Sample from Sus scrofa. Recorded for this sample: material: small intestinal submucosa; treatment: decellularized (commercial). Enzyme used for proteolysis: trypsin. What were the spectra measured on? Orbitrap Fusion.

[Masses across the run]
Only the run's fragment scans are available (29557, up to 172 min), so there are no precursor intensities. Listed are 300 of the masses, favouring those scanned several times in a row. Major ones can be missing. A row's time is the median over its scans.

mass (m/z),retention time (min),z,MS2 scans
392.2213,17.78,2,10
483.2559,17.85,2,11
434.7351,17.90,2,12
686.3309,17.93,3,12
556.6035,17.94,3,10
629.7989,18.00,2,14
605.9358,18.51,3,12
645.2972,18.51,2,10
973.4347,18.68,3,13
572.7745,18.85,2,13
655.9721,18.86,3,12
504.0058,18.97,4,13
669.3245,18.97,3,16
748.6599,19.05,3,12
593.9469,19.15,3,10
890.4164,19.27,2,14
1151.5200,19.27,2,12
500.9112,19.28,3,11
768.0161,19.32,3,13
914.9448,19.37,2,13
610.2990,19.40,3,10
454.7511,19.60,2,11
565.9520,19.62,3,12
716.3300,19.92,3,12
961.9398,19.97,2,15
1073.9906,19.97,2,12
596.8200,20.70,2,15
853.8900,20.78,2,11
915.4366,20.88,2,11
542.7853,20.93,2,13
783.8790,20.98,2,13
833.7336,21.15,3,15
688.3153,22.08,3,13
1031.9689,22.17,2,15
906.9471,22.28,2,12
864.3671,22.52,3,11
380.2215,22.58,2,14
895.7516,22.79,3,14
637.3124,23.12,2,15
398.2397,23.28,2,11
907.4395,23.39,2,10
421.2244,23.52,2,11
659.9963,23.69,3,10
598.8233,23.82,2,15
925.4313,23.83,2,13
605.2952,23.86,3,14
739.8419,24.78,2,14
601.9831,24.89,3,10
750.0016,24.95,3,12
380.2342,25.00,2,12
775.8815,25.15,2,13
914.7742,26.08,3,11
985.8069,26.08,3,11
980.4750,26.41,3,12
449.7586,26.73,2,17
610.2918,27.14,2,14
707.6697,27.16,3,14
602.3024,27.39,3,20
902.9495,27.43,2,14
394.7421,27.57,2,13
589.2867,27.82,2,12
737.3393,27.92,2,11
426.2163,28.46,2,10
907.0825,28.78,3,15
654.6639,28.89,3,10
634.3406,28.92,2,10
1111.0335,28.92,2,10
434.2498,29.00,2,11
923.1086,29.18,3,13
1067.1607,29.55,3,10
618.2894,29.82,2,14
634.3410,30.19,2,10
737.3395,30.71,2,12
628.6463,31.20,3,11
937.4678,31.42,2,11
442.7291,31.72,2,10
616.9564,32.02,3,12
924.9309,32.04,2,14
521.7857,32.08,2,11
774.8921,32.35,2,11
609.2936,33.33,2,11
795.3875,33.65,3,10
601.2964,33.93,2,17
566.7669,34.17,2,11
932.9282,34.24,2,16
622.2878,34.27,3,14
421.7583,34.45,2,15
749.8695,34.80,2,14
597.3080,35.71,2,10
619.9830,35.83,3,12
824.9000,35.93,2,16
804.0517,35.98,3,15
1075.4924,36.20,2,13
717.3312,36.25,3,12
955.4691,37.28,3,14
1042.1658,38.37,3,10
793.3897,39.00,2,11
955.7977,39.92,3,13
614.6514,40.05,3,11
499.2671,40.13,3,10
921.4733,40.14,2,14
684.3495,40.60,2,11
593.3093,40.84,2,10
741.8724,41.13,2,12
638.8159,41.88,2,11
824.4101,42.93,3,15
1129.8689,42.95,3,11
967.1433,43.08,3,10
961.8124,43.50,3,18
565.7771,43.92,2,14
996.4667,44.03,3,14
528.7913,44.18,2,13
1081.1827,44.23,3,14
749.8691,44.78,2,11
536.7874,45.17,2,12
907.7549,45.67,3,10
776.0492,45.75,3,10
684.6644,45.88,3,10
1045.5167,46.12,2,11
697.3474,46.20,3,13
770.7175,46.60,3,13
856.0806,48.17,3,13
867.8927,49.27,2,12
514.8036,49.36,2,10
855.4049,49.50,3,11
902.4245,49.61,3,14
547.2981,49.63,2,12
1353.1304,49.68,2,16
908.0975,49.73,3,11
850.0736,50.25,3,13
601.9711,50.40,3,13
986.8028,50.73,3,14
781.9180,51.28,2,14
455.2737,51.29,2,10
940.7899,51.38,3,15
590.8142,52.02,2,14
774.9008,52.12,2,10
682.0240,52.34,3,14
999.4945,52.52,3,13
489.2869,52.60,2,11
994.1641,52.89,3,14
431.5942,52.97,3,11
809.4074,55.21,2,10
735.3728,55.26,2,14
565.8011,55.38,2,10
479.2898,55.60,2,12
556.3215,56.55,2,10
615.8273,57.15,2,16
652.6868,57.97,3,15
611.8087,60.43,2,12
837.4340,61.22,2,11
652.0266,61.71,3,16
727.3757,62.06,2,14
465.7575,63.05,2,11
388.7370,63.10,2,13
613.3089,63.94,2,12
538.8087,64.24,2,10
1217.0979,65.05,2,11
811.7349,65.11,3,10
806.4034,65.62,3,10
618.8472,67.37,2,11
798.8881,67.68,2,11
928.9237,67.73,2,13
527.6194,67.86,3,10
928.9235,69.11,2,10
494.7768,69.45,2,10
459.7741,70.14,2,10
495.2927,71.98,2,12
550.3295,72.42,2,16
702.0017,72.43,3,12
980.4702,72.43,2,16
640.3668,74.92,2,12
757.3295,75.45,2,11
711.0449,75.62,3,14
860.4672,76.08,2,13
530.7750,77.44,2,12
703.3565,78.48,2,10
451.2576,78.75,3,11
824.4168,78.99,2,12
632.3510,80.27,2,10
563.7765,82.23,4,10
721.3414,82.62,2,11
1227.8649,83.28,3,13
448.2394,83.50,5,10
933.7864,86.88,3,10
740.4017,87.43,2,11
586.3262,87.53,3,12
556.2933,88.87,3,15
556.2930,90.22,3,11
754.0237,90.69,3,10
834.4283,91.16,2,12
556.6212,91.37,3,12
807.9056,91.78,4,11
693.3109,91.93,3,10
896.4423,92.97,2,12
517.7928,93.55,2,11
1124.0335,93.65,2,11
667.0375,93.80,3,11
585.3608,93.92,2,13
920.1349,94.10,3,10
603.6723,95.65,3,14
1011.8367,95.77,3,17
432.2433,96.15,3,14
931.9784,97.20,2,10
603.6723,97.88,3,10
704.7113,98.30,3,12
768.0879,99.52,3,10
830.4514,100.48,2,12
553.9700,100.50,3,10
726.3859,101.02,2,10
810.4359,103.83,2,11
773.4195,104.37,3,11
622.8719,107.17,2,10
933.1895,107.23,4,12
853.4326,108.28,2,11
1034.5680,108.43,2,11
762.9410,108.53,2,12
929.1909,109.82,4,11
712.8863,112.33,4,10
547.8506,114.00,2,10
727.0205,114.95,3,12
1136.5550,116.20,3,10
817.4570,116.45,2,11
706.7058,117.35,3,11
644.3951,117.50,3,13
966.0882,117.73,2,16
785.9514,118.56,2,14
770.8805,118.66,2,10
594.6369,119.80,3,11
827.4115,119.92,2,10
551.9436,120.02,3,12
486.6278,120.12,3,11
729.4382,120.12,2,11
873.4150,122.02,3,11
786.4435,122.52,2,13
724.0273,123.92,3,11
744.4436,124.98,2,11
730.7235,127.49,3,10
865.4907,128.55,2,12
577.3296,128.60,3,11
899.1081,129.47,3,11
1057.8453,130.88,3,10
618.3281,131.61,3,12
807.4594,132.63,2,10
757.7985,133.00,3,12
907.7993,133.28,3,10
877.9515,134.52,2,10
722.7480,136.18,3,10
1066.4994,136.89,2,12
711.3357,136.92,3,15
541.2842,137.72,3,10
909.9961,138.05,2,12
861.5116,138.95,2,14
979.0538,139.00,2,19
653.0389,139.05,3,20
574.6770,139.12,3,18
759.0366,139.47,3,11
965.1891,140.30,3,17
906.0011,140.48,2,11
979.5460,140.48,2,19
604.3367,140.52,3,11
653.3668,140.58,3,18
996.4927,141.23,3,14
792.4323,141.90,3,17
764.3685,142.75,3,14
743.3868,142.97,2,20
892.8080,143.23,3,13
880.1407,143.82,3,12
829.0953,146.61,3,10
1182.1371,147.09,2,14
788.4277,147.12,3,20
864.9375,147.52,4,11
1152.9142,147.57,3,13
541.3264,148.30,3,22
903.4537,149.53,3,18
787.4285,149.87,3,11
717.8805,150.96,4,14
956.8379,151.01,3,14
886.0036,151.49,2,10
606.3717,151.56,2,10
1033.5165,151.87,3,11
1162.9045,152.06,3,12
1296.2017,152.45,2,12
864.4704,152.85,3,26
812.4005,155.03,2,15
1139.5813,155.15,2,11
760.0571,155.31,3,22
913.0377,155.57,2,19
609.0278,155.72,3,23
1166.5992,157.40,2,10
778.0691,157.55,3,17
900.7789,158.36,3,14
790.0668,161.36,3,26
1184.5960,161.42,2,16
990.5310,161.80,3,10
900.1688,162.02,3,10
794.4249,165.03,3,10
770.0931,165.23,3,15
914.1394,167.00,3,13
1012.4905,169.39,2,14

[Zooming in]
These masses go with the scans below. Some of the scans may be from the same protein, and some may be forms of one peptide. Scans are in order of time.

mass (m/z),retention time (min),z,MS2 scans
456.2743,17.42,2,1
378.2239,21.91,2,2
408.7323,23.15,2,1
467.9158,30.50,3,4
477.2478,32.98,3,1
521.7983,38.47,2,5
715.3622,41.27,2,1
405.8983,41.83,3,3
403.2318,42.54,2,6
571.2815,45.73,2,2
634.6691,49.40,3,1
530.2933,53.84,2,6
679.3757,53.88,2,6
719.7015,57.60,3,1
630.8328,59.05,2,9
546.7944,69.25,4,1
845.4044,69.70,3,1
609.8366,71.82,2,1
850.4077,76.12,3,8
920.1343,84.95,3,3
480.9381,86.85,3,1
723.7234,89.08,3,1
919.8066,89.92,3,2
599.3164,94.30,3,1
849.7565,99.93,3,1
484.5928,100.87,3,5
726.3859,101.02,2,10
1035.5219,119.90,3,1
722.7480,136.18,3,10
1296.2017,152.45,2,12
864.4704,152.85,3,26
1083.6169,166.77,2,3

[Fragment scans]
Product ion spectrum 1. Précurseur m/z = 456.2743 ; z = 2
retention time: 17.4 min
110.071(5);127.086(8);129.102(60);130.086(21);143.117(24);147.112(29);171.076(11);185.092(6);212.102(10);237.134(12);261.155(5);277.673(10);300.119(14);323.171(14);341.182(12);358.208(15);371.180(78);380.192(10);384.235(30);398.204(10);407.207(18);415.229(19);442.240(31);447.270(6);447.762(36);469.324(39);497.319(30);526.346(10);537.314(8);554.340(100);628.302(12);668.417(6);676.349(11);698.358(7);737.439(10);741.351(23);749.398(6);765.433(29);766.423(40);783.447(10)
Candidate peptides:
1) RLNIGPNK, probability 99%
Protein: Collagen alpha-3(VI) chain (COL6A3, A0A8D0XST9)
Peak identities: 147.112 [y1], 261.155 [y2], 358.208 [y3], 415.229 [y4], 384.235 [b3], 497.319 [b4], 554.340 [b5], 277.673 [b5^2+], 765.433 [b7], 129.102 [y1-H2O], 130.086 [y1-NH3], 341.182 [y3-NH3], 398.204 [y4-NH3], 537.314 [b5-NH3], 469.324 [a4], 526.346 [a5], 737.439 [a7], 447.270 [p-H2O^2+], 447.762 [p-NH3^2+], 212.102 [int. PN]

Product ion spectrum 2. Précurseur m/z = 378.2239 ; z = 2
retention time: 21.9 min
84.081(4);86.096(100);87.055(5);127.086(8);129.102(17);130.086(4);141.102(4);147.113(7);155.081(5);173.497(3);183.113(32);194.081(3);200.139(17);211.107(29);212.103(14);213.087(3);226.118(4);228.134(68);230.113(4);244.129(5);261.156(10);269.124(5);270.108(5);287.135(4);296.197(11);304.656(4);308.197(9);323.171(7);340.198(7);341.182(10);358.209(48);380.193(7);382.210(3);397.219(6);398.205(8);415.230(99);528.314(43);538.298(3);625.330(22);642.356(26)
Compared with scan 1, the neutral mass is about 156.10 Da lighter. Recurring here: that scan's y1, y2, y3 and y4. Shifted by that mass: that scan's b3 to 228.134 (b2 here).
Candidate peptides:
1) LNIGPNK, probability 99%
Protein: Collagen alpha-3(VI) chain (COL6A3, A0A8D0XST9)
Peak identities: 147.113 [y1], 261.156 [y2], 358.209 [y3], 415.230 [y4], 528.314 [y5], 642.356 [y6], 228.134 [b2], 129.102 [y1-H2O], 130.086 [y1-NH3], 244.129 [y2-NH3], 340.198 [y3-H2O], 341.182 [y3-NH3], 397.219 [y4-H2O], 398.205 [y4-NH3], 625.330 [y6-NH3], 211.107 [b2-NH3], 200.139 [a2], 127.086 [int. GP-CO], 155.081 [int. GP], 212.103 [int. PN], 269.124 [int. GPN], 382.210 [int. NIGP], 84.081 [K-NH3 immonium], 86.096 [L/I immonium], 87.055 [N immonium]

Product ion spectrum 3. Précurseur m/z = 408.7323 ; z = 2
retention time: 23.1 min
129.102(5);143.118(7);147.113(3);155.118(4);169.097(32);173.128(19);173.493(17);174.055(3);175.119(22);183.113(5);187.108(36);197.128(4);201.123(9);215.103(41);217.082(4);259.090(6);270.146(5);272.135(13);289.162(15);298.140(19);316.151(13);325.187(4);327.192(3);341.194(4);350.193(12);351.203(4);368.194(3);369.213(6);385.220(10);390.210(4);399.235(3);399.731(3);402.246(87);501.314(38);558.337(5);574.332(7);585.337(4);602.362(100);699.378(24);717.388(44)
Candidate peptides:
1) VDTVLNR, probability 99%
Protein: a variant or close relative of Collagen alpha-3(VI) chain (COL6A3, A0A8D0XST9)
Peak identities: 175.119 [y1], 289.162 [y2], 402.246 [y3], 501.314 [y4], 602.362 [y5], 717.388 [y6], 215.103 [b2], 316.151 [b3], 272.135 [y2-NH3], 385.220 [y3-NH3], 585.337 [y5-NH3], 699.378 [y6-H2O], 350.193 [y6-H2O^2+], 298.140 [b3-H2O], 187.108 [a2], 399.731 [p-H2O^2+], 173.128 [int. TV-CO], 183.113 [int. TV-H2O], 201.123 [int. TV], 217.082 [int. DT]

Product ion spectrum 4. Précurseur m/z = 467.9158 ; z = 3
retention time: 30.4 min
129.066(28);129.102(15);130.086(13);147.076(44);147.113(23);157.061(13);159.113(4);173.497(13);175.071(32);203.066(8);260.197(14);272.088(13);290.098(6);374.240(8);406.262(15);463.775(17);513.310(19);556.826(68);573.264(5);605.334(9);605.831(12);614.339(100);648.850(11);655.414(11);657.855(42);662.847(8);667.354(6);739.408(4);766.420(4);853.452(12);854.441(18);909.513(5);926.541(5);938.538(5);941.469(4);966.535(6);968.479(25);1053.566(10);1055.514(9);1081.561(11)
Candidate peptides:
1) SSDSVDRPALNLK, probability 99%
Protein: Collagen alpha-3(VI) chain (COL6A3, A0A8D0XST9)
Peak identities: 147.113 [y1], 260.197 [y2], 374.240 [y3], 655.414 [y6], 406.262 [y7^2+], 926.541 [y8], 463.775 [y8^2+], 513.310 [y9^2+], 556.826 [y10^2+], 614.339 [y11^2+], 657.855 [y12^2+], 175.071 [b2], 290.098 [b3], 129.102 [y1-H2O], 130.086 [y1-NH3], 909.513 [y8-NH3], 605.334 [y11-H2O^2+], 605.831 [y11-NH3^2+], 648.850 [y12-H2O^2+], 157.061 [b2-H2O], 272.088 [b3-H2O], 147.076 [a2], 203.066 [int. SD]

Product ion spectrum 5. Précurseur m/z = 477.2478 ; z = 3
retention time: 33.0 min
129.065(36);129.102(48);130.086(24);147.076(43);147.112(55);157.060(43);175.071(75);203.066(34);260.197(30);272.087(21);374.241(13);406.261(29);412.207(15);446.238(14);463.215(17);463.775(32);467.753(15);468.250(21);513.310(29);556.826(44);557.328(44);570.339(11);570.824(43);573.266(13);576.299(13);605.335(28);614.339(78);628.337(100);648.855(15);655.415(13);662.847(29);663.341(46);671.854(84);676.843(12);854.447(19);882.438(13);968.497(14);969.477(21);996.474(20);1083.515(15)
Relative to scan 4, this peptide measures about 28.00 Da heavier. The peaks in common include scan 4's b2, y1, y2, y3, y6, y7^2+, y8^2+ and y9^2+. Moved by the same mass, divided by the ion's charge: scan 4's y10^2+ to 570.824, y11^2+ to 628.337, y12^2+ to 671.854.
Candidate peptides:
1) SSDS[Formyl]VDRPALNLK, probability 70%
2) SS[Formyl]DSVDRPALNLK, probability 15%
3) something unlisted, probability 15%
The fragments leave the site open.
Protein: Collagen alpha-3(VI) chain (COL6A3, A0A8D0XST9)
Peak identities, assuming the first: 147.112 [y1], 260.197 [y2], 374.241 [y3], 655.415 [y6], 406.261 [y7^2+], 463.775 [y8^2+], 513.310 [y9^2+], 570.824 [y10^2+], 628.337 [y11^2+], 671.854 [y12^2+], 175.071 [b2], 129.102 [y1-H2O], 130.086 [y1-NH3], 662.847 [y12-H2O^2+], 663.341 [y12-NH3^2+], 157.060 [b2-H2O], 272.087 [b3-H2O], 147.076 [a2], 203.066 [int. SD]

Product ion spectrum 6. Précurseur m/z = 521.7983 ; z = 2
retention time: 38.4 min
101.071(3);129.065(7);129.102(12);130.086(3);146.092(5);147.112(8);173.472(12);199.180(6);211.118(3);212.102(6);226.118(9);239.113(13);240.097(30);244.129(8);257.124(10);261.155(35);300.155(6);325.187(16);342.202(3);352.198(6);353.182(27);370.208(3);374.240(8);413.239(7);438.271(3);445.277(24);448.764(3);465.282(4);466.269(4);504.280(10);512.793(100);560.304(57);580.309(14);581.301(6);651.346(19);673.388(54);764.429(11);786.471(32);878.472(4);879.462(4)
Candidate peptides:
1) QQIIDAINK, probability 99%
Protein: Collagen alpha-3(VI) chain (COL6A3, A0A8D0XST9)
Peak identities: 147.112 [y1], 261.155 [y2], 374.240 [y3], 445.277 [y4], 560.304 [y5], 673.388 [y6], 786.471 [y7], 257.124 [b2], 370.208 [b3], 129.102 [y1-H2O], 130.086 [y1-NH3], 244.129 [y2-NH3], 448.764 [y8-H2O^2+], 239.113 [b2-H2O], 240.097 [b2-NH3], 352.198 [b3-H2O], 353.182 [b3-NH3], 465.282 [b4-H2O], 466.269 [b4-NH3], 580.309 [b5-H2O], 651.346 [b6-H2O], 764.429 [b7-H2O], 878.472 [b8-H2O], 879.462 [b8-NH3], 101.071 [a1], 512.793 [p-H2O^2+], 300.155 [int. IDA], 342.202 [int. IID], 413.239 [int. IIDA]

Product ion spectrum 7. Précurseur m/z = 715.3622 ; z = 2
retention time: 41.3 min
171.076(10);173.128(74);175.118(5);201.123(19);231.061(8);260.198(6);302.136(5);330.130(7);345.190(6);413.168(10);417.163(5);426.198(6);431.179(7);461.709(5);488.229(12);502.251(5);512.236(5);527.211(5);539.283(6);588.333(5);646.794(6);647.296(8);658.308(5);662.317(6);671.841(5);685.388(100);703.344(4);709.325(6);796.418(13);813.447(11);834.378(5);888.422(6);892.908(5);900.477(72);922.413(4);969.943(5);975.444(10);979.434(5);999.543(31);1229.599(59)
Candidate peptides:
1) SLDDVSQPAQELK, probability 99%
Protein: a variant or close relative of Collagen alpha-3(VI) chain (COL6A3, A0A8D0XST9)
Peak identities: 260.198 [y2], 588.333 [y5], 685.388 [y6], 813.447 [y7], 900.477 [y8], 999.543 [y9], 1229.599 [y11], 671.841 [y12^2+], 201.123 [b2], 431.179 [b4], 796.418 [y7-NH3], 413.168 [b4-H2O], 512.236 [b5-H2O], 173.128 [a2], 231.061 [int. DD], 302.136 [int. DVS], 330.130 [int. DDV], 417.163 [int. DDVS], 426.198 [int. PAQE], 539.283 [int. PAQEL]

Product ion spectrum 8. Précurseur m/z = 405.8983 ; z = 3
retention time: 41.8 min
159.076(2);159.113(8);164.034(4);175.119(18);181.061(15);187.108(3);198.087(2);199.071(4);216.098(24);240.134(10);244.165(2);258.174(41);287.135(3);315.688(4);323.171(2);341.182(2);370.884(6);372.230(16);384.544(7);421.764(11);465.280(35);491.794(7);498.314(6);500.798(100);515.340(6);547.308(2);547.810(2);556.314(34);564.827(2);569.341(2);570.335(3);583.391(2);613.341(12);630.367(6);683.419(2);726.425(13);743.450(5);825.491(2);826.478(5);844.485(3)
Candidate peptides:
1) SQASVLDAIRR, probability 99%
Protein: Collagen alpha-3(VI) chain (COL6A3, A0A8D0XST9)
Peak identities: 175.119 [y1], 515.340 [y4], 258.174 [y4^2+], 630.367 [y5], 315.688 [y5^2+], 743.450 [y6], 372.230 [y6^2+], 421.764 [y7^2+], 465.280 [y8^2+], 500.798 [y9^2+], 564.827 [y10^2+], 216.098 [b2], 287.135 [b3], 498.314 [y4-NH3], 613.341 [y5-NH3], 726.425 [y6-NH3], 825.491 [y7-NH3], 491.794 [y9-H2O^2+], 556.314 [y10-NH3^2+], 198.087 [b2-H2O], 199.071 [b2-NH3], 159.076 [int. AS], 159.113 [int. SV-CO], 187.108 [int. SV]

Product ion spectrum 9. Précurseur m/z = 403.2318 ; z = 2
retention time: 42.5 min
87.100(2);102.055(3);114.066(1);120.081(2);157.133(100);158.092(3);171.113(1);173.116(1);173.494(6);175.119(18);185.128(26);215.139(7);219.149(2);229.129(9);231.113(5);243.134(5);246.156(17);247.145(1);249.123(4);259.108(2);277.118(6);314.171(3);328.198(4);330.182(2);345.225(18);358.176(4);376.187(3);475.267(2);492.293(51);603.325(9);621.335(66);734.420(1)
Candidate peptides:
1) ALEFVAR, probability 99%
Protein: Collagen alpha-3(VI) chain (COL6A3, A0A8D0XST9)
Peak identities: 175.119 [y1], 246.156 [y2], 345.225 [y3], 492.293 [y4], 621.335 [y5], 734.420 [y6], 185.128 [b2], 314.171 [b3], 158.092 [y1-NH3], 229.129 [y2-NH3], 328.198 [y3-NH3], 475.267 [y4-NH3], 603.325 [y5-H2O], 157.133 [a2], 171.113 [int. VA], 215.139 [int. LE-CO], 219.149 [int. FV-CO], 243.134 [int. LE], 247.145 [int. FV], 249.123 [int. EF-CO], 259.108 [int. EF-H2O], 277.118 [int. EF], 358.176 [int. EFV-H2O], 376.187 [int. EFV], 102.055 [E immonium], 120.081 [F immonium]

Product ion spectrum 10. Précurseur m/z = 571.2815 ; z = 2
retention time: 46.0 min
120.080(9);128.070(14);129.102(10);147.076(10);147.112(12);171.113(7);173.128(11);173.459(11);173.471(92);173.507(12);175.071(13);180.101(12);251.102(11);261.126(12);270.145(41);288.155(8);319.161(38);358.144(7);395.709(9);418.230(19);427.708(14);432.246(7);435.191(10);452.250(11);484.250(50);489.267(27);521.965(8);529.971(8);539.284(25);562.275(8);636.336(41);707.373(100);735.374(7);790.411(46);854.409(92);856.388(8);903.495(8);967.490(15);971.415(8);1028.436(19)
Candidate peptides:
1) SSIM[Oxidation]AFAVGN[Deamidated]K, probability 98%
Protein: Collagen alpha-3(VI) chain (COL6A3, A0A8D0XST9)
Peak identities: 147.112 [y1], 319.161 [y3], 418.230 [y4], 489.267 [y5], 636.336 [y6], 707.373 [y7], 854.409 [y8], 427.708 [y8^2+], 967.490 [y9], 484.250 [y9^2+], 175.071 [b2], 288.155 [b3], 435.191 [b4], 129.102 [y1-H2O], 790.411 [y8-CH4SO], 395.709 [y8-CH4SO^2+], 903.495 [y9-CH4SO], 452.250 [y9-CH4SO^2+], 270.145 [b3-H2O], 147.076 [a2], 539.284 [p-CH4SO^2+], 562.275 [p-H2O^2+], 171.113 [int. AV], 261.126 [int. IM[Oxidation]], 120.080 [F immonium]

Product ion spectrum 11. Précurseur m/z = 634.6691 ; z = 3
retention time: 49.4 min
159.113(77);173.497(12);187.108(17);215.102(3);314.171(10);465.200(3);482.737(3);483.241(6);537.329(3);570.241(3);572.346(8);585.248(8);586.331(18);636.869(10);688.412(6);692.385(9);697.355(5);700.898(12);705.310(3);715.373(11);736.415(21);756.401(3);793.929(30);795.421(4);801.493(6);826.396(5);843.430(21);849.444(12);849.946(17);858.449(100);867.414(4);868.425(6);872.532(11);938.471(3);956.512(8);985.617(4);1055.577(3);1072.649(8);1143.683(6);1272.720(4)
Candidate peptides:
1) SVEDAQEASLALTQRGVK, probability 99%
Protein: Collagen alpha-3(VI) chain (COL6A3, A0A8D0XST9)
Peak identities: 688.412 [y6], 801.493 [y7], 872.532 [y8], 985.617 [y9], 1072.649 [y10], 1143.683 [y11], 572.346 [y11^2+], 1272.720 [y12], 636.869 [y12^2+], 700.898 [y13^2+], 736.415 [y14^2+], 793.929 [y15^2+], 858.449 [y16^2+], 187.108 [b2], 692.385 [y13-NH3^2+], 849.444 [y16-H2O^2+], 159.113 [a2], 849.946 [y16-H2O^2+ 13C]

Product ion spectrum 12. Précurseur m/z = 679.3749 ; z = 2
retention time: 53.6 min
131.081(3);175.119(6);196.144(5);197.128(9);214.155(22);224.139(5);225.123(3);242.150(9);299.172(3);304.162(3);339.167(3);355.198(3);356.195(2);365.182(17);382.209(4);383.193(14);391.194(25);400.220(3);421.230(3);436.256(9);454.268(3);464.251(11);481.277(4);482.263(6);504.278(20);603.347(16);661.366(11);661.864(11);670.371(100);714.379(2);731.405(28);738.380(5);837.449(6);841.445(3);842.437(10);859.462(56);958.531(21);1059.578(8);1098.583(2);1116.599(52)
Candidate peptides:
1) QLGTVQQVISER, probability 99%
Protein: Collagen alpha-3(VI) chain (COL6A3, A0A8D0XST9)
Peak identities: 175.119 [y1], 304.162 [y2], 391.194 [y3], 504.278 [y4], 603.347 [y5], 731.405 [y6], 859.462 [y7], 958.531 [y8], 1059.578 [y9], 1116.599 [y10], 242.150 [b2], 299.172 [b3], 400.220 [b4], 714.379 [y6-NH3], 842.437 [y7-NH3], 421.230 [y7-H2O^2+], 1098.583 [y10-H2O], 224.139 [b2-H2O], 225.123 [b2-NH3], 382.209 [b4-H2O], 383.193 [b4-NH3], 481.277 [b5-H2O], 482.263 [b5-NH3], 738.380 [b7-NH3], 837.449 [b8-NH3], 214.155 [a2], 670.371 [p-H2O^2+], 356.195 [int. VQQ]

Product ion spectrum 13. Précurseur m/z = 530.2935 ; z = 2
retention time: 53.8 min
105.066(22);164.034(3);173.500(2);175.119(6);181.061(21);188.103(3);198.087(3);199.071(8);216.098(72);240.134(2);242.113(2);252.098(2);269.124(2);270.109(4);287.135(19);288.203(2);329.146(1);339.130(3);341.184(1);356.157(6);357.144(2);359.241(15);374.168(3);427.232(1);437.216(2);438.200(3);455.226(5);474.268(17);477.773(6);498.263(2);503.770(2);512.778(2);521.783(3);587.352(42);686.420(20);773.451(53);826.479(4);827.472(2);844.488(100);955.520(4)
Against scan 8, the neutral mass is about 156.10 Da lighter. The peaks in common include that scan's b2, b3 and y1. Shifted by that mass: scan 8's y4 to 359.241 (y3 here), y5 to 474.268 (y4 here), y6 to 587.352 (y5 here).
Candidate peptides:
1) SQASVLDAIR, probability 99%
Protein: Collagen alpha-3(VI) chain (COL6A3, A0A8D0XST9)
Peak identities: 175.119 [y1], 288.203 [y2], 359.241 [y3], 474.268 [y4], 587.352 [y5], 686.420 [y6], 773.451 [y7], 844.488 [y8], 216.098 [b2], 287.135 [b3], 374.168 [b4], 826.479 [y8-H2O], 955.520 [y9-NH3], 477.773 [y9-H2O^2+], 198.087 [b2-H2O], 199.071 [b2-NH3], 269.124 [b3-H2O], 270.109 [b3-NH3], 356.157 [b4-H2O], 357.144 [b4-NH3], 455.226 [b5-H2O], 188.103 [a2], 521.783 [p-NH3^2+]

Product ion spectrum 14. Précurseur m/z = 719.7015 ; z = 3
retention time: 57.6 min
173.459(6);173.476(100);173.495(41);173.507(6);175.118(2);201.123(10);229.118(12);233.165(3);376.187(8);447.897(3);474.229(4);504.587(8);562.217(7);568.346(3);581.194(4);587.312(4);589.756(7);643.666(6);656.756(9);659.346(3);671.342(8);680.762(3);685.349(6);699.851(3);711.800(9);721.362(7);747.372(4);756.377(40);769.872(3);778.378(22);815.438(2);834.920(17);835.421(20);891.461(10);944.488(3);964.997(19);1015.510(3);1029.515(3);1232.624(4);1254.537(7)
Candidate peptides:
1) VEFLLN[Deamidated]AHSSKDEVQNAVR, probability 85%
2) something unlisted, probability 15%
Protein: Collagen alpha-3(VI) chain (COL6A3, A0A8D0XST9)
Peak identities: 175.118 [y1], 815.438 [y7], 1232.624 [y11], 685.349 [y12^2+], 778.378 [y14^2+], 834.920 [y15^2+], 891.461 [y16^2+], 964.997 [y17^2+], 643.666 [y17^3+], 1029.515 [y18^2+], 229.118 [b2], 376.187 [b3], 201.123 [a2], 835.421 [y15^2+ 13C]

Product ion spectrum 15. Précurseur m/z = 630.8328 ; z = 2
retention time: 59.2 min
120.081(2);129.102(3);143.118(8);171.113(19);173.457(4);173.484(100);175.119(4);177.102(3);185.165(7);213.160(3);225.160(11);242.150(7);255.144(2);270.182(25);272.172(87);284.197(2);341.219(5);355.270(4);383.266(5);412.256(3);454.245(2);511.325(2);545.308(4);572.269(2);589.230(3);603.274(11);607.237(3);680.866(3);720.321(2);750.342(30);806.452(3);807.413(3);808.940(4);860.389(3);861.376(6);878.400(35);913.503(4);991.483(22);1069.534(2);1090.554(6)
Candidate peptides:
1) VAVIQFSEDPR, probability 99%
Protein: Collagen alpha-3(VI) chain (COL6A3, A0A8D0XST9)
Peak identities: 175.119 [y1], 272.172 [y2], 603.274 [y5], 750.342 [y6], 878.400 [y7], 991.483 [y8], 1090.554 [y9], 171.113 [b2], 270.182 [b3], 383.266 [b4], 511.325 [b5], 255.144 [y2-NH3], 860.389 [y7-H2O], 861.376 [y7-NH3], 143.118 [a2], 355.270 [a4], 185.165 [int. VI-CO], 213.160 [int. VI], 242.150 [int. IQ], 284.197 [int. AVI], 341.219 [int. VIQ], 412.256 [int. AVIQ], 120.081 [F immonium]

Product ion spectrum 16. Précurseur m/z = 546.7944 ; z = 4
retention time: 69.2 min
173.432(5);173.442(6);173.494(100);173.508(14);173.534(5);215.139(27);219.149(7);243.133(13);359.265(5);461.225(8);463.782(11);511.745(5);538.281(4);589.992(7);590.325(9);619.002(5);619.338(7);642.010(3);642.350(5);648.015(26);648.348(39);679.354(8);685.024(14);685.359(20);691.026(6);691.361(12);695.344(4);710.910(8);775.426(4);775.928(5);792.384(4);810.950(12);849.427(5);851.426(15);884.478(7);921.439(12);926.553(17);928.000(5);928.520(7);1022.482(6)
Candidate peptides:
1) IESSFAEHQTKPEILN[Deamidated]LVK, probability 90%
Protein: Collagen alpha-3(VI) chain (COL6A3, A0A8D0XST9)
Peak identities: 359.265 [y3], 926.553 [y8], 463.782 [y8^2+], 710.910 [y12^2+], 775.426 [y13^2+], 810.950 [y14^2+], 884.478 [y15^2+], 589.992 [y15^3+], 928.000 [y16^2+], 619.002 [y16^3+], 648.015 [y17^3+], 691.026 [y18^3+], 243.133 [b2], 215.139 [a2], 590.325 [y15^3+ 13C], 619.338 [y16^3+ 13C], 648.348 [y17^3+ 13C], 691.361 [y18^3+ 13C], 775.928 [y13^2+ 13C]

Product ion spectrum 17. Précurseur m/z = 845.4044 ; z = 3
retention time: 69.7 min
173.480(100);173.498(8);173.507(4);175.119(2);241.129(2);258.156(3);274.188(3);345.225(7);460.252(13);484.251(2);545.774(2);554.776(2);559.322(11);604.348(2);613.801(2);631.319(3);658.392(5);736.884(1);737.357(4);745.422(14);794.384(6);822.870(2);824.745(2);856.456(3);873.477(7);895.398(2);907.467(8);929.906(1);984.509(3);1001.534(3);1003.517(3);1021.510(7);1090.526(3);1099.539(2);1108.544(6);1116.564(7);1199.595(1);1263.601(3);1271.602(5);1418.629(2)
Candidate peptides:
1) TRPEFYLNSYM[Oxidation]DQQSVVN[Deamidated]AVR, probability 99%
Protein: Collagen alpha-3(VI) chain (COL6A3, A0A8D0XST9)
Peak identities: 175.119 [y1], 274.188 [y2], 345.225 [y3], 460.252 [y4], 559.322 [y5], 658.392 [y6], 745.422 [y7], 873.477 [y8], 1001.534 [y9], 1116.564 [y10], 1263.601 [y11], 258.156 [b2], 484.251 [b4], 631.319 [b5], 794.384 [b6], 907.467 [b7], 1021.510 [b8], 1108.544 [b9], 554.776 [b9^2+], 1271.602 [b10], 1418.629 [b11], 895.398 [b14^2+], 856.456 [y8-NH3], 984.509 [y9-NH3], 1099.539 [y10-NH3], 1199.595 [y11-CH4SO], 241.129 [b2-NH3], 1090.526 [b9-H2O], 545.774 [b9-H2O^2+], 929.906 [b15-H2O^2+]

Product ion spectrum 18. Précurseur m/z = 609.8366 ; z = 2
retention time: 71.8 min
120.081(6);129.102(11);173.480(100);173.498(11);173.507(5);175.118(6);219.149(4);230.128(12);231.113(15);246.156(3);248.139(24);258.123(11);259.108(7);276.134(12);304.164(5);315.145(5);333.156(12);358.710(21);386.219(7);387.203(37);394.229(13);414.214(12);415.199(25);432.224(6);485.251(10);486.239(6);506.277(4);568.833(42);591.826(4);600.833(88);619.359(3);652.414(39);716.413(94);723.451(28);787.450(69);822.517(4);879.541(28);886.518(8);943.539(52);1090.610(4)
Candidate peptides:
1) QFGVAPLM[Oxidation]IAR, probability 99%
Protein: a variant or close relative of Collagen alpha-3(VI) chain (COL6A3, A0A8D0XST9)
Peak identities: 175.118 [y1], 246.156 [y2], 506.277 [y4], 619.359 [y5], 716.413 [y6], 358.710 [y6^2+], 787.450 [y7], 394.229 [y7^2+], 886.518 [y8], 943.539 [y9], 1090.610 [y10], 276.134 [b2], 333.156 [b3], 432.224 [b4], 652.414 [y6-CH4SO], 723.451 [y7-CH4SO], 822.517 [y8-CH4SO], 879.541 [y9-CH4SO], 258.123 [b2-H2O], 259.108 [b2-NH3], 315.145 [b3-H2O], 414.214 [b4-H2O], 415.199 [b4-NH3], 485.251 [b5-H2O], 486.239 [b5-NH3], 248.139 [a2], 600.833 [p-H2O^2+], 304.164 [int. FGV], 120.081 [F immonium]

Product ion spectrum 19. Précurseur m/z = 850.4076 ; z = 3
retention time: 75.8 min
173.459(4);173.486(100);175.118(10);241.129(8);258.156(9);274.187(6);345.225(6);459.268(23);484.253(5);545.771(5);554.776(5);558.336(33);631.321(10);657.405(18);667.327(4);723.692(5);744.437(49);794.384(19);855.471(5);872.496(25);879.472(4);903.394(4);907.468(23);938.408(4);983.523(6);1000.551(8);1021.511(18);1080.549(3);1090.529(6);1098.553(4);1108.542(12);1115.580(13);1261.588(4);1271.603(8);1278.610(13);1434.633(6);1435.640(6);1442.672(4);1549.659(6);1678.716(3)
Relative to scan 17, the neutral mass is about 15.01 Da heavier. The peaks in common include that scan's b7, b8, b9, b9^2+, b10, y1, y2 and y3. Shifted by that mass: that scan's y11 to 1278.610.
Candidate peptides:
1) TRPEFYLNSYM[Dioxidation]DQQSVVNAVR, probability 90%
Protein: Collagen alpha-3(VI) chain (COL6A3, A0A8D0XST9)
Peak identities: 175.118 [y1], 274.187 [y2], 345.225 [y3], 459.268 [y4], 558.336 [y5], 657.405 [y6], 744.437 [y7], 872.496 [y8], 1000.551 [y9], 1115.580 [y10], 1278.610 [y11], 258.156 [b2], 484.253 [b4], 631.321 [b5], 794.384 [b6], 907.468 [b7], 1021.511 [b8], 1108.542 [b9], 554.776 [b9^2+], 1271.603 [b10], 1434.633 [b11], 1549.659 [b12], 903.394 [b14^2+], 855.471 [y8-NH3], 983.523 [y9-NH3], 1098.553 [y10-NH3], 1261.588 [y11-NH3], 241.129 [b2-NH3], 1090.529 [b9-H2O], 545.771 [b9-H2O^2+], 879.472 [a7], 1080.549 [a9], 1435.640 [b11 13C]

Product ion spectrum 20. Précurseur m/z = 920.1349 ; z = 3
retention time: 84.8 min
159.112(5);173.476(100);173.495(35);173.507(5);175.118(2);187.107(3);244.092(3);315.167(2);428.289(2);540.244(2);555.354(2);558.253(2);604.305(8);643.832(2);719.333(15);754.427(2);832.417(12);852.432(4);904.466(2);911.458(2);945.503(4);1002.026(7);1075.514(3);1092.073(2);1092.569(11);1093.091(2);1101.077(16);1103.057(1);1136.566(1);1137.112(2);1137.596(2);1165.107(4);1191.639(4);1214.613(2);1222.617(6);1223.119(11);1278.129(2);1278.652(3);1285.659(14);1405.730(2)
Candidate peptides:
1) SVQN[Deamidated]GAPTPVSGEKDVVFLIDGSEGVR, probability 98%
Protein: Collagen alpha-3(VI) chain (COL6A3, A0A8D0XST9)
Peak identities: 175.118 [y1], 604.305 [y6], 719.333 [y7], 832.417 [y8], 945.503 [y9], 1092.569 [y10], 1191.639 [y11], 1405.730 [y13], 1002.026 [y19^2+], 1101.077 [y21^2+], 1165.107 [y23^2+], 1222.617 [y24^2+], 187.107 [b2], 315.167 [b3], 558.253 [b6], 1092.073 [y21-H2O^2+], 1278.129 [y25-NH3^2+], 540.244 [b6-H2O], 159.112 [a2], 244.092 [int. N[Deamidated]GA], 1223.119 [y24^2+ 13C]

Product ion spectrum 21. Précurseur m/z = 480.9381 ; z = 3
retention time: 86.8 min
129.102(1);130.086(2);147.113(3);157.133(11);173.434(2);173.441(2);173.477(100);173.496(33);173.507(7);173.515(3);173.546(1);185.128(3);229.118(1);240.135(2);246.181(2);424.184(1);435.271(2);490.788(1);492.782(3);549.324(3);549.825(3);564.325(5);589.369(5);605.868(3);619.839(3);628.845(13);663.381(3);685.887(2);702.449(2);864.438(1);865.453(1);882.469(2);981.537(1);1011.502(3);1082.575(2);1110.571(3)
Candidate peptides:
1) ALEFVARNFFVK, probability 90%
Protein: Collagen alpha-3(VI) chain (COL6A3, A0A8D0XST9)
Peak identities: 147.113 [y1], 246.181 [y2], 490.788 [y8^2+], 564.325 [y9^2+], 628.845 [y10^2+], 185.128 [b2], 129.102 [y1-H2O], 130.086 [y1-NH3], 619.839 [y10-H2O^2+], 157.133 [a2]

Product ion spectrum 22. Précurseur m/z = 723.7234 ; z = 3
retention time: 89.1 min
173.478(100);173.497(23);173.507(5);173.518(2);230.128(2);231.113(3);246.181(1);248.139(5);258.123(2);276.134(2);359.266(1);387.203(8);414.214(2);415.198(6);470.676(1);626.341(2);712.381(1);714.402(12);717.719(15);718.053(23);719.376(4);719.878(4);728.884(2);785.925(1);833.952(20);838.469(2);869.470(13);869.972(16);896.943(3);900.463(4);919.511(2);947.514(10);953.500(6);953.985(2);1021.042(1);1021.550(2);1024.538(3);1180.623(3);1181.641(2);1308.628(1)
Candidate peptides:
1) QFGVAPLTIARN[Deamidated]ADPEELVK, probability 85%
2) something unlisted, probability 15%
Protein: Collagen alpha-3(VI) chain (COL6A3, A0A8D0XST9)
Peak identities: 246.181 [y2], 359.266 [y3], 714.402 [y6], 900.463 [y8], 728.884 [y13^2+], 833.952 [y15^2+], 869.470 [y16^2+], 947.514 [y18^2+], 1021.042 [y19^2+], 276.134 [b2], 258.123 [b2-H2O], 414.214 [b4-H2O], 415.198 [b4-NH3], 626.341 [b12-H2O^2+], 719.376 [b14-H2O^2+], 896.943 [b17-H2O^2+], 953.985 [b18-NH3^2+], 248.139 [a2], 717.719 [p-H2O^3+], 718.053 [p-NH3^3+], 719.878 [b14-H2O^2+ 13C], 869.972 [y16^2+ 13C], 1021.550 [y19^2+ 13C]

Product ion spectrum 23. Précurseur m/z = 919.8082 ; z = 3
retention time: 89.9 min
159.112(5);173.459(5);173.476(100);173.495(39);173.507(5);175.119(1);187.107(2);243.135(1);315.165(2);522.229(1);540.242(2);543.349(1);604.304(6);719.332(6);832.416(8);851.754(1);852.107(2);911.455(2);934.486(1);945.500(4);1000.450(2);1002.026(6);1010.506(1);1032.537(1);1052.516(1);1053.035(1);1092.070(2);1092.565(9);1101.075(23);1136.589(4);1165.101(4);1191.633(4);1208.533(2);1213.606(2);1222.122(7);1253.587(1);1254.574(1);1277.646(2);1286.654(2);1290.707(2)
Compared with scan 20, this peptide measures about 0.98 Da lighter. The peaks in common include that scan's y7, y8, y9, y10, y11, y19^2+, y21^2+ and y23^2+. Moved by the same mass, divided by the ion's charge: that scan's y24^2+ to 1222.122.
Candidate peptides:
1) SVQNGAPTPVSGEKDVVFLIDGSEGVR, probability 99%
Protein: Collagen alpha-3(VI) chain (COL6A3, A0A8D0XST9)
Peak identities: 175.119 [y1], 604.304 [y6], 719.332 [y7], 832.416 [y8], 945.500 [y9], 1092.565 [y10], 1191.633 [y11], 1290.707 [y12], 1002.026 [y19^2+], 1101.075 [y21^2+], 1136.589 [y22^2+], 1165.101 [y23^2+], 1222.122 [y24^2+], 187.107 [b2], 315.165 [b3], 1092.070 [y21-H2O^2+], 1213.606 [y24-NH3^2+], 1277.646 [y25-NH3^2+], 540.242 [b6-NH3], 159.112 [a2]

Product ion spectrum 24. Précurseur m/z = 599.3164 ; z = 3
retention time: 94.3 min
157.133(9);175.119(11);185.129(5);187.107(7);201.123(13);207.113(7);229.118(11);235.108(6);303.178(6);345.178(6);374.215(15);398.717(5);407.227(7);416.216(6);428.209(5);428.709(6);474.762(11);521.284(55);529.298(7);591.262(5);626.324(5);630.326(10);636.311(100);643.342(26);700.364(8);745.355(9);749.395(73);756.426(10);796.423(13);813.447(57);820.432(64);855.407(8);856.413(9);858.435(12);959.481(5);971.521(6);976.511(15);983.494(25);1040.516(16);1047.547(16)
Candidate peptides:
1) TGK[Carboxymethyl]ALNLGYALDFAQR, probability 70%
2) something unlisted, probability 30%
Protein: Collagen alpha-3(VI) chain (COL6A3, A0A8D0XST9), if the peptide is right
Peak identities: 175.119 [y1], 303.178 [y2], 374.215 [y3], 521.284 [y4], 636.311 [y5], 749.395 [y6], 820.432 [y7], 983.494 [y8], 1040.516 [y9], 345.178 [b3], 416.216 [b4], 529.298 [b5], 643.342 [b6], 756.426 [b7], 813.447 [b8], 407.227 [b8^2+], 976.511 [b9], 1047.547 [b10], 796.423 [b8-NH3], 398.717 [b8-NH3^2+], 959.481 [b9-NH3], 157.133 [int. AL-CO], 185.129 [int. AL], 201.123 [int. LD-CO], 207.113 [int. YA-CO], 229.118 [int. LD], 235.108 [int. YA]

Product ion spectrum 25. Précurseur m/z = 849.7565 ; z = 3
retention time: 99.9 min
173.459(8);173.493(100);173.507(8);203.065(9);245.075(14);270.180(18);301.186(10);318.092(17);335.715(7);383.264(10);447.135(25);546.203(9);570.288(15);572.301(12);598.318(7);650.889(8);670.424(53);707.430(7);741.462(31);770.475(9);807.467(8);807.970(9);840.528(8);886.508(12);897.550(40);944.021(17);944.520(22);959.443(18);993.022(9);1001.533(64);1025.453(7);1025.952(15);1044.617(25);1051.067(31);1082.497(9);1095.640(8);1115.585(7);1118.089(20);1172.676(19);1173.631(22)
Candidate peptides:
1) SDDEVDDSAAELKQFGVAPLTIAR, probability 99%
Protein: Collagen alpha-3(VI) chain (COL6A3, A0A8D0XST9)
Peak identities: 670.424 [y6], 335.715 [y6^2+], 741.462 [y7], 840.528 [y8], 897.550 [y9], 1044.617 [y10], 1172.676 [y11], 650.889 [y12^2+], 707.430 [y13^2+], 807.467 [y15^2+], 886.508 [y17^2+], 944.021 [y18^2+], 1001.533 [y19^2+], 1051.067 [y20^2+], 1115.585 [y21^2+], 203.065 [b2], 318.092 [b3], 447.135 [b4], 546.203 [b5], 993.022 [y19-NH3^2+], 245.075 [int. DE], 807.970 [y15^2+ 13C], 944.520 [y18^2+ 13C]

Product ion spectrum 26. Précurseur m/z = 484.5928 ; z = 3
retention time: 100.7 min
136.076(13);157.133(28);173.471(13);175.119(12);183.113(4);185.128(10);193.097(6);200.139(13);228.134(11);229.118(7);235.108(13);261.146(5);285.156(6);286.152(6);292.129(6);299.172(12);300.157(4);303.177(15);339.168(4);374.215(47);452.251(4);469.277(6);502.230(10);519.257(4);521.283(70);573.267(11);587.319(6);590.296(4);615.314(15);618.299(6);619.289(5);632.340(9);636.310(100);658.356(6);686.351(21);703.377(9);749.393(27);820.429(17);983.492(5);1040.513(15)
Candidate peptides:
1) ALNLGYALDFAQR, probability 99%
Protein: Collagen alpha-3(VI) chain (COL6A3, A0A8D0XST9)
Peak identities: 175.119 [y1], 303.177 [y2], 374.215 [y3], 521.283 [y4], 261.146 [y4^2+], 636.310 [y5], 749.393 [y6], 820.429 [y7], 983.492 [y8], 1040.513 [y9], 185.128 [b2], 299.172 [b3], 469.277 [b5], 632.340 [b6], 703.377 [b7], 286.152 [y2-NH3], 618.299 [y5-H2O], 619.289 [y5-NH3], 452.251 [b5-NH3], 615.314 [b6-NH3], 686.351 [b7-NH3], 157.133 [a2], 200.139 [int. LN-CO], 228.134 [int. LN], 229.118 [int. LD], 235.108 [int. YA], 285.156 [int. NLG], 292.129 [int. GYA], 300.157 [int. ALD], 136.076 [Y immonium]

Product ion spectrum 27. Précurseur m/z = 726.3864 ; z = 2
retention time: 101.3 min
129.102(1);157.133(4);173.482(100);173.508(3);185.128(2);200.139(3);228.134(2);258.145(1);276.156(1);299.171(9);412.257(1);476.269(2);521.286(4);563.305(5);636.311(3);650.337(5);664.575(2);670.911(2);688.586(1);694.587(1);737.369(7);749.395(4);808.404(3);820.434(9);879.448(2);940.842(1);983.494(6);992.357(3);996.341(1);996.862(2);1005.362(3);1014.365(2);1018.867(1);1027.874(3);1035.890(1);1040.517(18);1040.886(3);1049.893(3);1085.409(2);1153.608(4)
The same neutral mass as scan 26, at another charge. The peaks in common include scan 26's b2, b3, y4, y5, y6, y7, y8 and y9.
Candidate peptides:
1) ALNLGYALDFAQR, probability 99%
Protein: Collagen alpha-3(VI) chain (COL6A3, A0A8D0XST9)
Peak identities: 521.286 [y4], 636.311 [y5], 749.395 [y6], 820.434 [y7], 983.494 [y8], 1040.517 [y9], 1153.608 [y10], 185.128 [b2], 299.171 [b3], 412.257 [b4], 157.133 [a2]

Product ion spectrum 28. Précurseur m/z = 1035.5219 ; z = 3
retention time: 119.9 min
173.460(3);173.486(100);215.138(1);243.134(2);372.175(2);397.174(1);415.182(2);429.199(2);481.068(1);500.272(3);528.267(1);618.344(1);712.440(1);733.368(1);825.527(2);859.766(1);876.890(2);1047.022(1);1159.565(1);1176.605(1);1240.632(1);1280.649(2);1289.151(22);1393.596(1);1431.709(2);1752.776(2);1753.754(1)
Candidate peptides:
1) IEEGVPQFLILISSGKSDDEVDDSAAELK, probability 90%
Protein: Collagen alpha-3(VI) chain (COL6A3, A0A8D0XST9)
Peak identities: 618.344 [y6], 733.368 [y7], 1393.596 [y13], 1752.776 [y17], 876.890 [y17^2+], 1176.605 [y22^2+], 1240.632 [y23^2+], 1289.151 [y24^2+], 1431.709 [y27^2+], 243.134 [b2], 372.175 [b3], 429.199 [b4], 528.267 [b5], 1280.649 [y24-NH3^2+], 215.138 [a2], 500.272 [a5], 415.182 [int. EEGV], 712.440 [int. PQFLIL]

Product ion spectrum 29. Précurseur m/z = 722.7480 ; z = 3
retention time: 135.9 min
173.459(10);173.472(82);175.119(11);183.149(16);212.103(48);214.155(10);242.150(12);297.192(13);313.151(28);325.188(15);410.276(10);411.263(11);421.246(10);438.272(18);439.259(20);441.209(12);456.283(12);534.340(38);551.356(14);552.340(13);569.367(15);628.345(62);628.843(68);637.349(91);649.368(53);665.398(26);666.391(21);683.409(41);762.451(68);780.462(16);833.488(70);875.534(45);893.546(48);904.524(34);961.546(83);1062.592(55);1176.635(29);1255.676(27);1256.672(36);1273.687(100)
Candidate peptides:
1) QLTLLGGPIPNTGAALDFVLR, probability 99%
Protein: Collagen alpha-3(VI) chain (COL6A3, A0A8D0XST9)
Peak identities: 175.119 [y1], 534.340 [y4], 649.368 [y5], 325.188 [y5^2+], 762.451 [y6], 833.488 [y7], 904.524 [y8], 961.546 [y9], 1062.592 [y10], 1176.635 [y11], 1273.687 [y12], 637.349 [y12^2+], 242.150 [b2], 456.283 [b4], 569.367 [b5], 683.409 [b7], 780.462 [b8], 893.546 [b9], 1255.676 [y12-H2O], 1256.672 [y12-NH3], 628.345 [y12-H2O^2+], 438.272 [b4-H2O], 439.259 [b4-NH3], 551.356 [b5-H2O], 552.340 [b5-NH3], 665.398 [b7-H2O], 875.534 [b9-H2O], 214.155 [a2], 212.103 [int. PN], 313.151 [int. PNT], 441.209 [int. PNTGA], 628.843 [y12-H2O^2+ 13C]

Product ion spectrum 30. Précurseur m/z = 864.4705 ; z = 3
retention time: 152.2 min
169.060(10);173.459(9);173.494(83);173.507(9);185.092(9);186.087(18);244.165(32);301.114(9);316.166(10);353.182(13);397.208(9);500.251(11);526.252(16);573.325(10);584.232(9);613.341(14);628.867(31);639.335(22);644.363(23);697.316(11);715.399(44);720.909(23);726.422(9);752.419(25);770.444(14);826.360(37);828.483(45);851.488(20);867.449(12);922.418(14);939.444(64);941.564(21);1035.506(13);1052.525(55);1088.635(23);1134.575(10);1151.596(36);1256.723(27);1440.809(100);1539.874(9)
Candidate peptides:
1) NADPGELELIVPSPAFILAAESLPK, probability 99%
Protein: Collagen alpha-3(VI) chain (COL6A3, A0A8D0XST9)
Peak identities: 244.165 [y2], 573.325 [y5], 644.363 [y6], 715.399 [y7], 828.483 [y8], 941.564 [y9], 1088.635 [y10], 1256.723 [y12], 628.867 [y12^2+], 1440.809 [y14], 720.909 [y14^2+], 1539.874 [y15], 770.444 [y15^2+], 186.087 [b2], 301.114 [b3], 584.232 [b6], 697.316 [b7], 826.360 [b8], 939.444 [b9], 1052.525 [b10], 1151.596 [b11], 169.060 [b2-NH3], 922.418 [b9-NH3], 1035.506 [b10-NH3], 1134.575 [b11-NH3], 185.092 [int. PS], 316.166 [int. PAF], 353.182 [int. PSPA], 397.208 [int. PGEL], 500.251 [int. PSPAF], 526.252 [int. PGELE], 639.335 [int. PGELEL]

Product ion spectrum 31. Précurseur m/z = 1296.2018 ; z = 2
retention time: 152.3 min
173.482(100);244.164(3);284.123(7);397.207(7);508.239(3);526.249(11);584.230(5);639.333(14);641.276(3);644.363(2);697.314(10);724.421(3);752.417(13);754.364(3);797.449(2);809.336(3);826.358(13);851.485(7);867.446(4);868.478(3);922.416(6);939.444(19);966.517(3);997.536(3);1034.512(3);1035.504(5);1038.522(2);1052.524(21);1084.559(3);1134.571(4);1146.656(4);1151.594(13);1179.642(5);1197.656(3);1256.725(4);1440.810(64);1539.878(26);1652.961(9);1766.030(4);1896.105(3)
Same neutral mass as scan 30, at another charge and at about the same time. The peaks in common include that scan's b9, b10, b11, y2, y6, y12, y14 and y15.
Candidate peptides:
1) NADPGELELIVPSPAFILAAESLPK, probability 90%
Protein: Collagen alpha-3(VI) chain (COL6A3, A0A8D0XST9)
Peak identities: 244.164 [y2], 644.363 [y6], 1256.725 [y12], 1440.810 [y14], 1539.878 [y15], 1652.961 [y16], 584.230 [b6], 697.314 [b7], 826.358 [b8], 939.444 [b9], 1052.524 [b10], 1151.594 [b11], 809.336 [b8-NH3], 922.416 [b9-NH3], 1034.512 [b10-H2O], 1035.504 [b10-NH3], 1134.571 [b11-NH3], 284.123 [int. ADP], 397.207 [int. PGEL], 526.249 [int. PGELE], 639.333 [int. PGELEL]

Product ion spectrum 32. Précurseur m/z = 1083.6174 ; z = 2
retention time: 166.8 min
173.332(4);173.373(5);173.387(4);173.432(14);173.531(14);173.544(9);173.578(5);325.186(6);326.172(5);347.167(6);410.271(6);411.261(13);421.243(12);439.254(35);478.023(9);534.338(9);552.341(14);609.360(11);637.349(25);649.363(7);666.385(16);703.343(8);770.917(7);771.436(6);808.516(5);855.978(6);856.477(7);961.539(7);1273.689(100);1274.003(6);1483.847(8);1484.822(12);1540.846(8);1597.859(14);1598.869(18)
Same neutral mass as scan 29, in a different charge state, but 31 min later. Recurring here: scan 29's y4, y5, y9, y12 and y12^2+.
Candidate peptides:
1) QLTLLGGPIPNTGAALDFVLR, probability 90%
Protein: Collagen alpha-3(VI) chain (COL6A3, A0A8D0XST9)
Peak identities: 534.338 [y4], 649.363 [y5], 961.539 [y9], 1273.689 [y12], 637.349 [y12^2+], 1483.847 [y14], 1540.846 [y15], 770.917 [y15^2+], 1597.859 [y16], 855.978 [y17^2+], 325.186 [b3-H2O], 326.172 [b3-NH3], 439.254 [b4-NH3], 552.341 [b5-NH3], 609.360 [b6-NH3], 666.385 [b7-NH3], 856.477 [y17^2+ 13C], 1598.869 [y16 13C]

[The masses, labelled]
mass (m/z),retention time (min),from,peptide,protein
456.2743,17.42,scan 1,RLNIGPNK,COL6A3
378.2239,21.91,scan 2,LNIGPNK,COL6A3
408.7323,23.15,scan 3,VDTVLNR,a variant or close relative of COL6A3
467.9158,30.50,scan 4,SSDSVDRPALNLK,COL6A3
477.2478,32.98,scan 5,SSDS[Formyl]VDRPALNLK (site uncertain),COL6A3
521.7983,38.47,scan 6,QQIIDAINK,COL6A3
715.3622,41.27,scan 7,SLDDVSQPAQELK,a variant or close relative of COL6A3
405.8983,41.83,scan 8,SQASVLDAIRR,COL6A3
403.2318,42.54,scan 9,ALEFVAR,COL6A3
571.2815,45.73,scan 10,SSIM[Oxidation]AFAVGN[Deamidated]K,COL6A3
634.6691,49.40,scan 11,SVEDAQEASLALTQRGVK,COL6A3
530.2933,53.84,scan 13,SQASVLDAIR,COL6A3
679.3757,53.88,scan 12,QLGTVQQVISER,COL6A3
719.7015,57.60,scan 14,VEFLLN[Deamidated]AHSSKDEVQNAVR,COL6A3
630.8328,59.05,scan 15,VAVIQFSEDPR,COL6A3
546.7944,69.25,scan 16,IESSFAEHQTKPEILN[Deamidated]LVK,COL6A3
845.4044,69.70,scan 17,TRPEFYLNSYM[Oxidation]DQQSVVN[Deamidated]AVR,COL6A3
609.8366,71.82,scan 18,QFGVAPLM[Oxidation]IAR,a variant or close relative of COL6A3
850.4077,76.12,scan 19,TRPEFYLNSYM[Dioxidation]DQQSVVNAVR,COL6A3
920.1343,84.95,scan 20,SVQN[Deamidated]GAPTPVSGEKDVVFLIDGSEGVR,COL6A3
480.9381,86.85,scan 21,ALEFVARNFFVK,COL6A3
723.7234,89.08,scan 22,QFGVAPLTIARN[Deamidated]ADPEELVK,COL6A3
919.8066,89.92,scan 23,SVQNGAPTPVSGEKDVVFLIDGSEGVR,COL6A3
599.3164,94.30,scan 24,TGK[Carboxymethyl]ALNLGYALDFAQR (uncertain),"COL6A3, if the peptide is right"
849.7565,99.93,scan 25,SDDEVDDSAAELKQFGVAPLTIAR,COL6A3
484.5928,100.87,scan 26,ALNLGYALDFAQR,COL6A3
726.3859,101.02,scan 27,ALNLGYALDFAQR,COL6A3
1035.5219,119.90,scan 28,IEEGVPQFLILISSGKSDDEVDDSAAELK,COL6A3
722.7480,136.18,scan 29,QLTLLGGPIPNTGAALDFVLR,COL6A3
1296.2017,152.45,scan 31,NADPGELELIVPSPAFILAAESLPK,COL6A3
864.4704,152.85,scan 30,NADPGELELIVPSPAFILAAESLPK,COL6A3
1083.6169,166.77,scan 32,QLTLLGGPIPNTGAALDFVLR,COL6A3

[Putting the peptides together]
- Scans 1, 2, 3, 4, 5, 6, 7, 8, 9, 10, 11, 12, 13, 14, 15, 16, 17, 18, 19, 20, 21, 22, 23, 25, 26, 27, 28, 29, 30, 31 and 32: 25 peptides of Collagen alpha-3(VI) chain (COL6A3, A0A8D0XST9) or of its close relatives. Scan 24 may belong here too.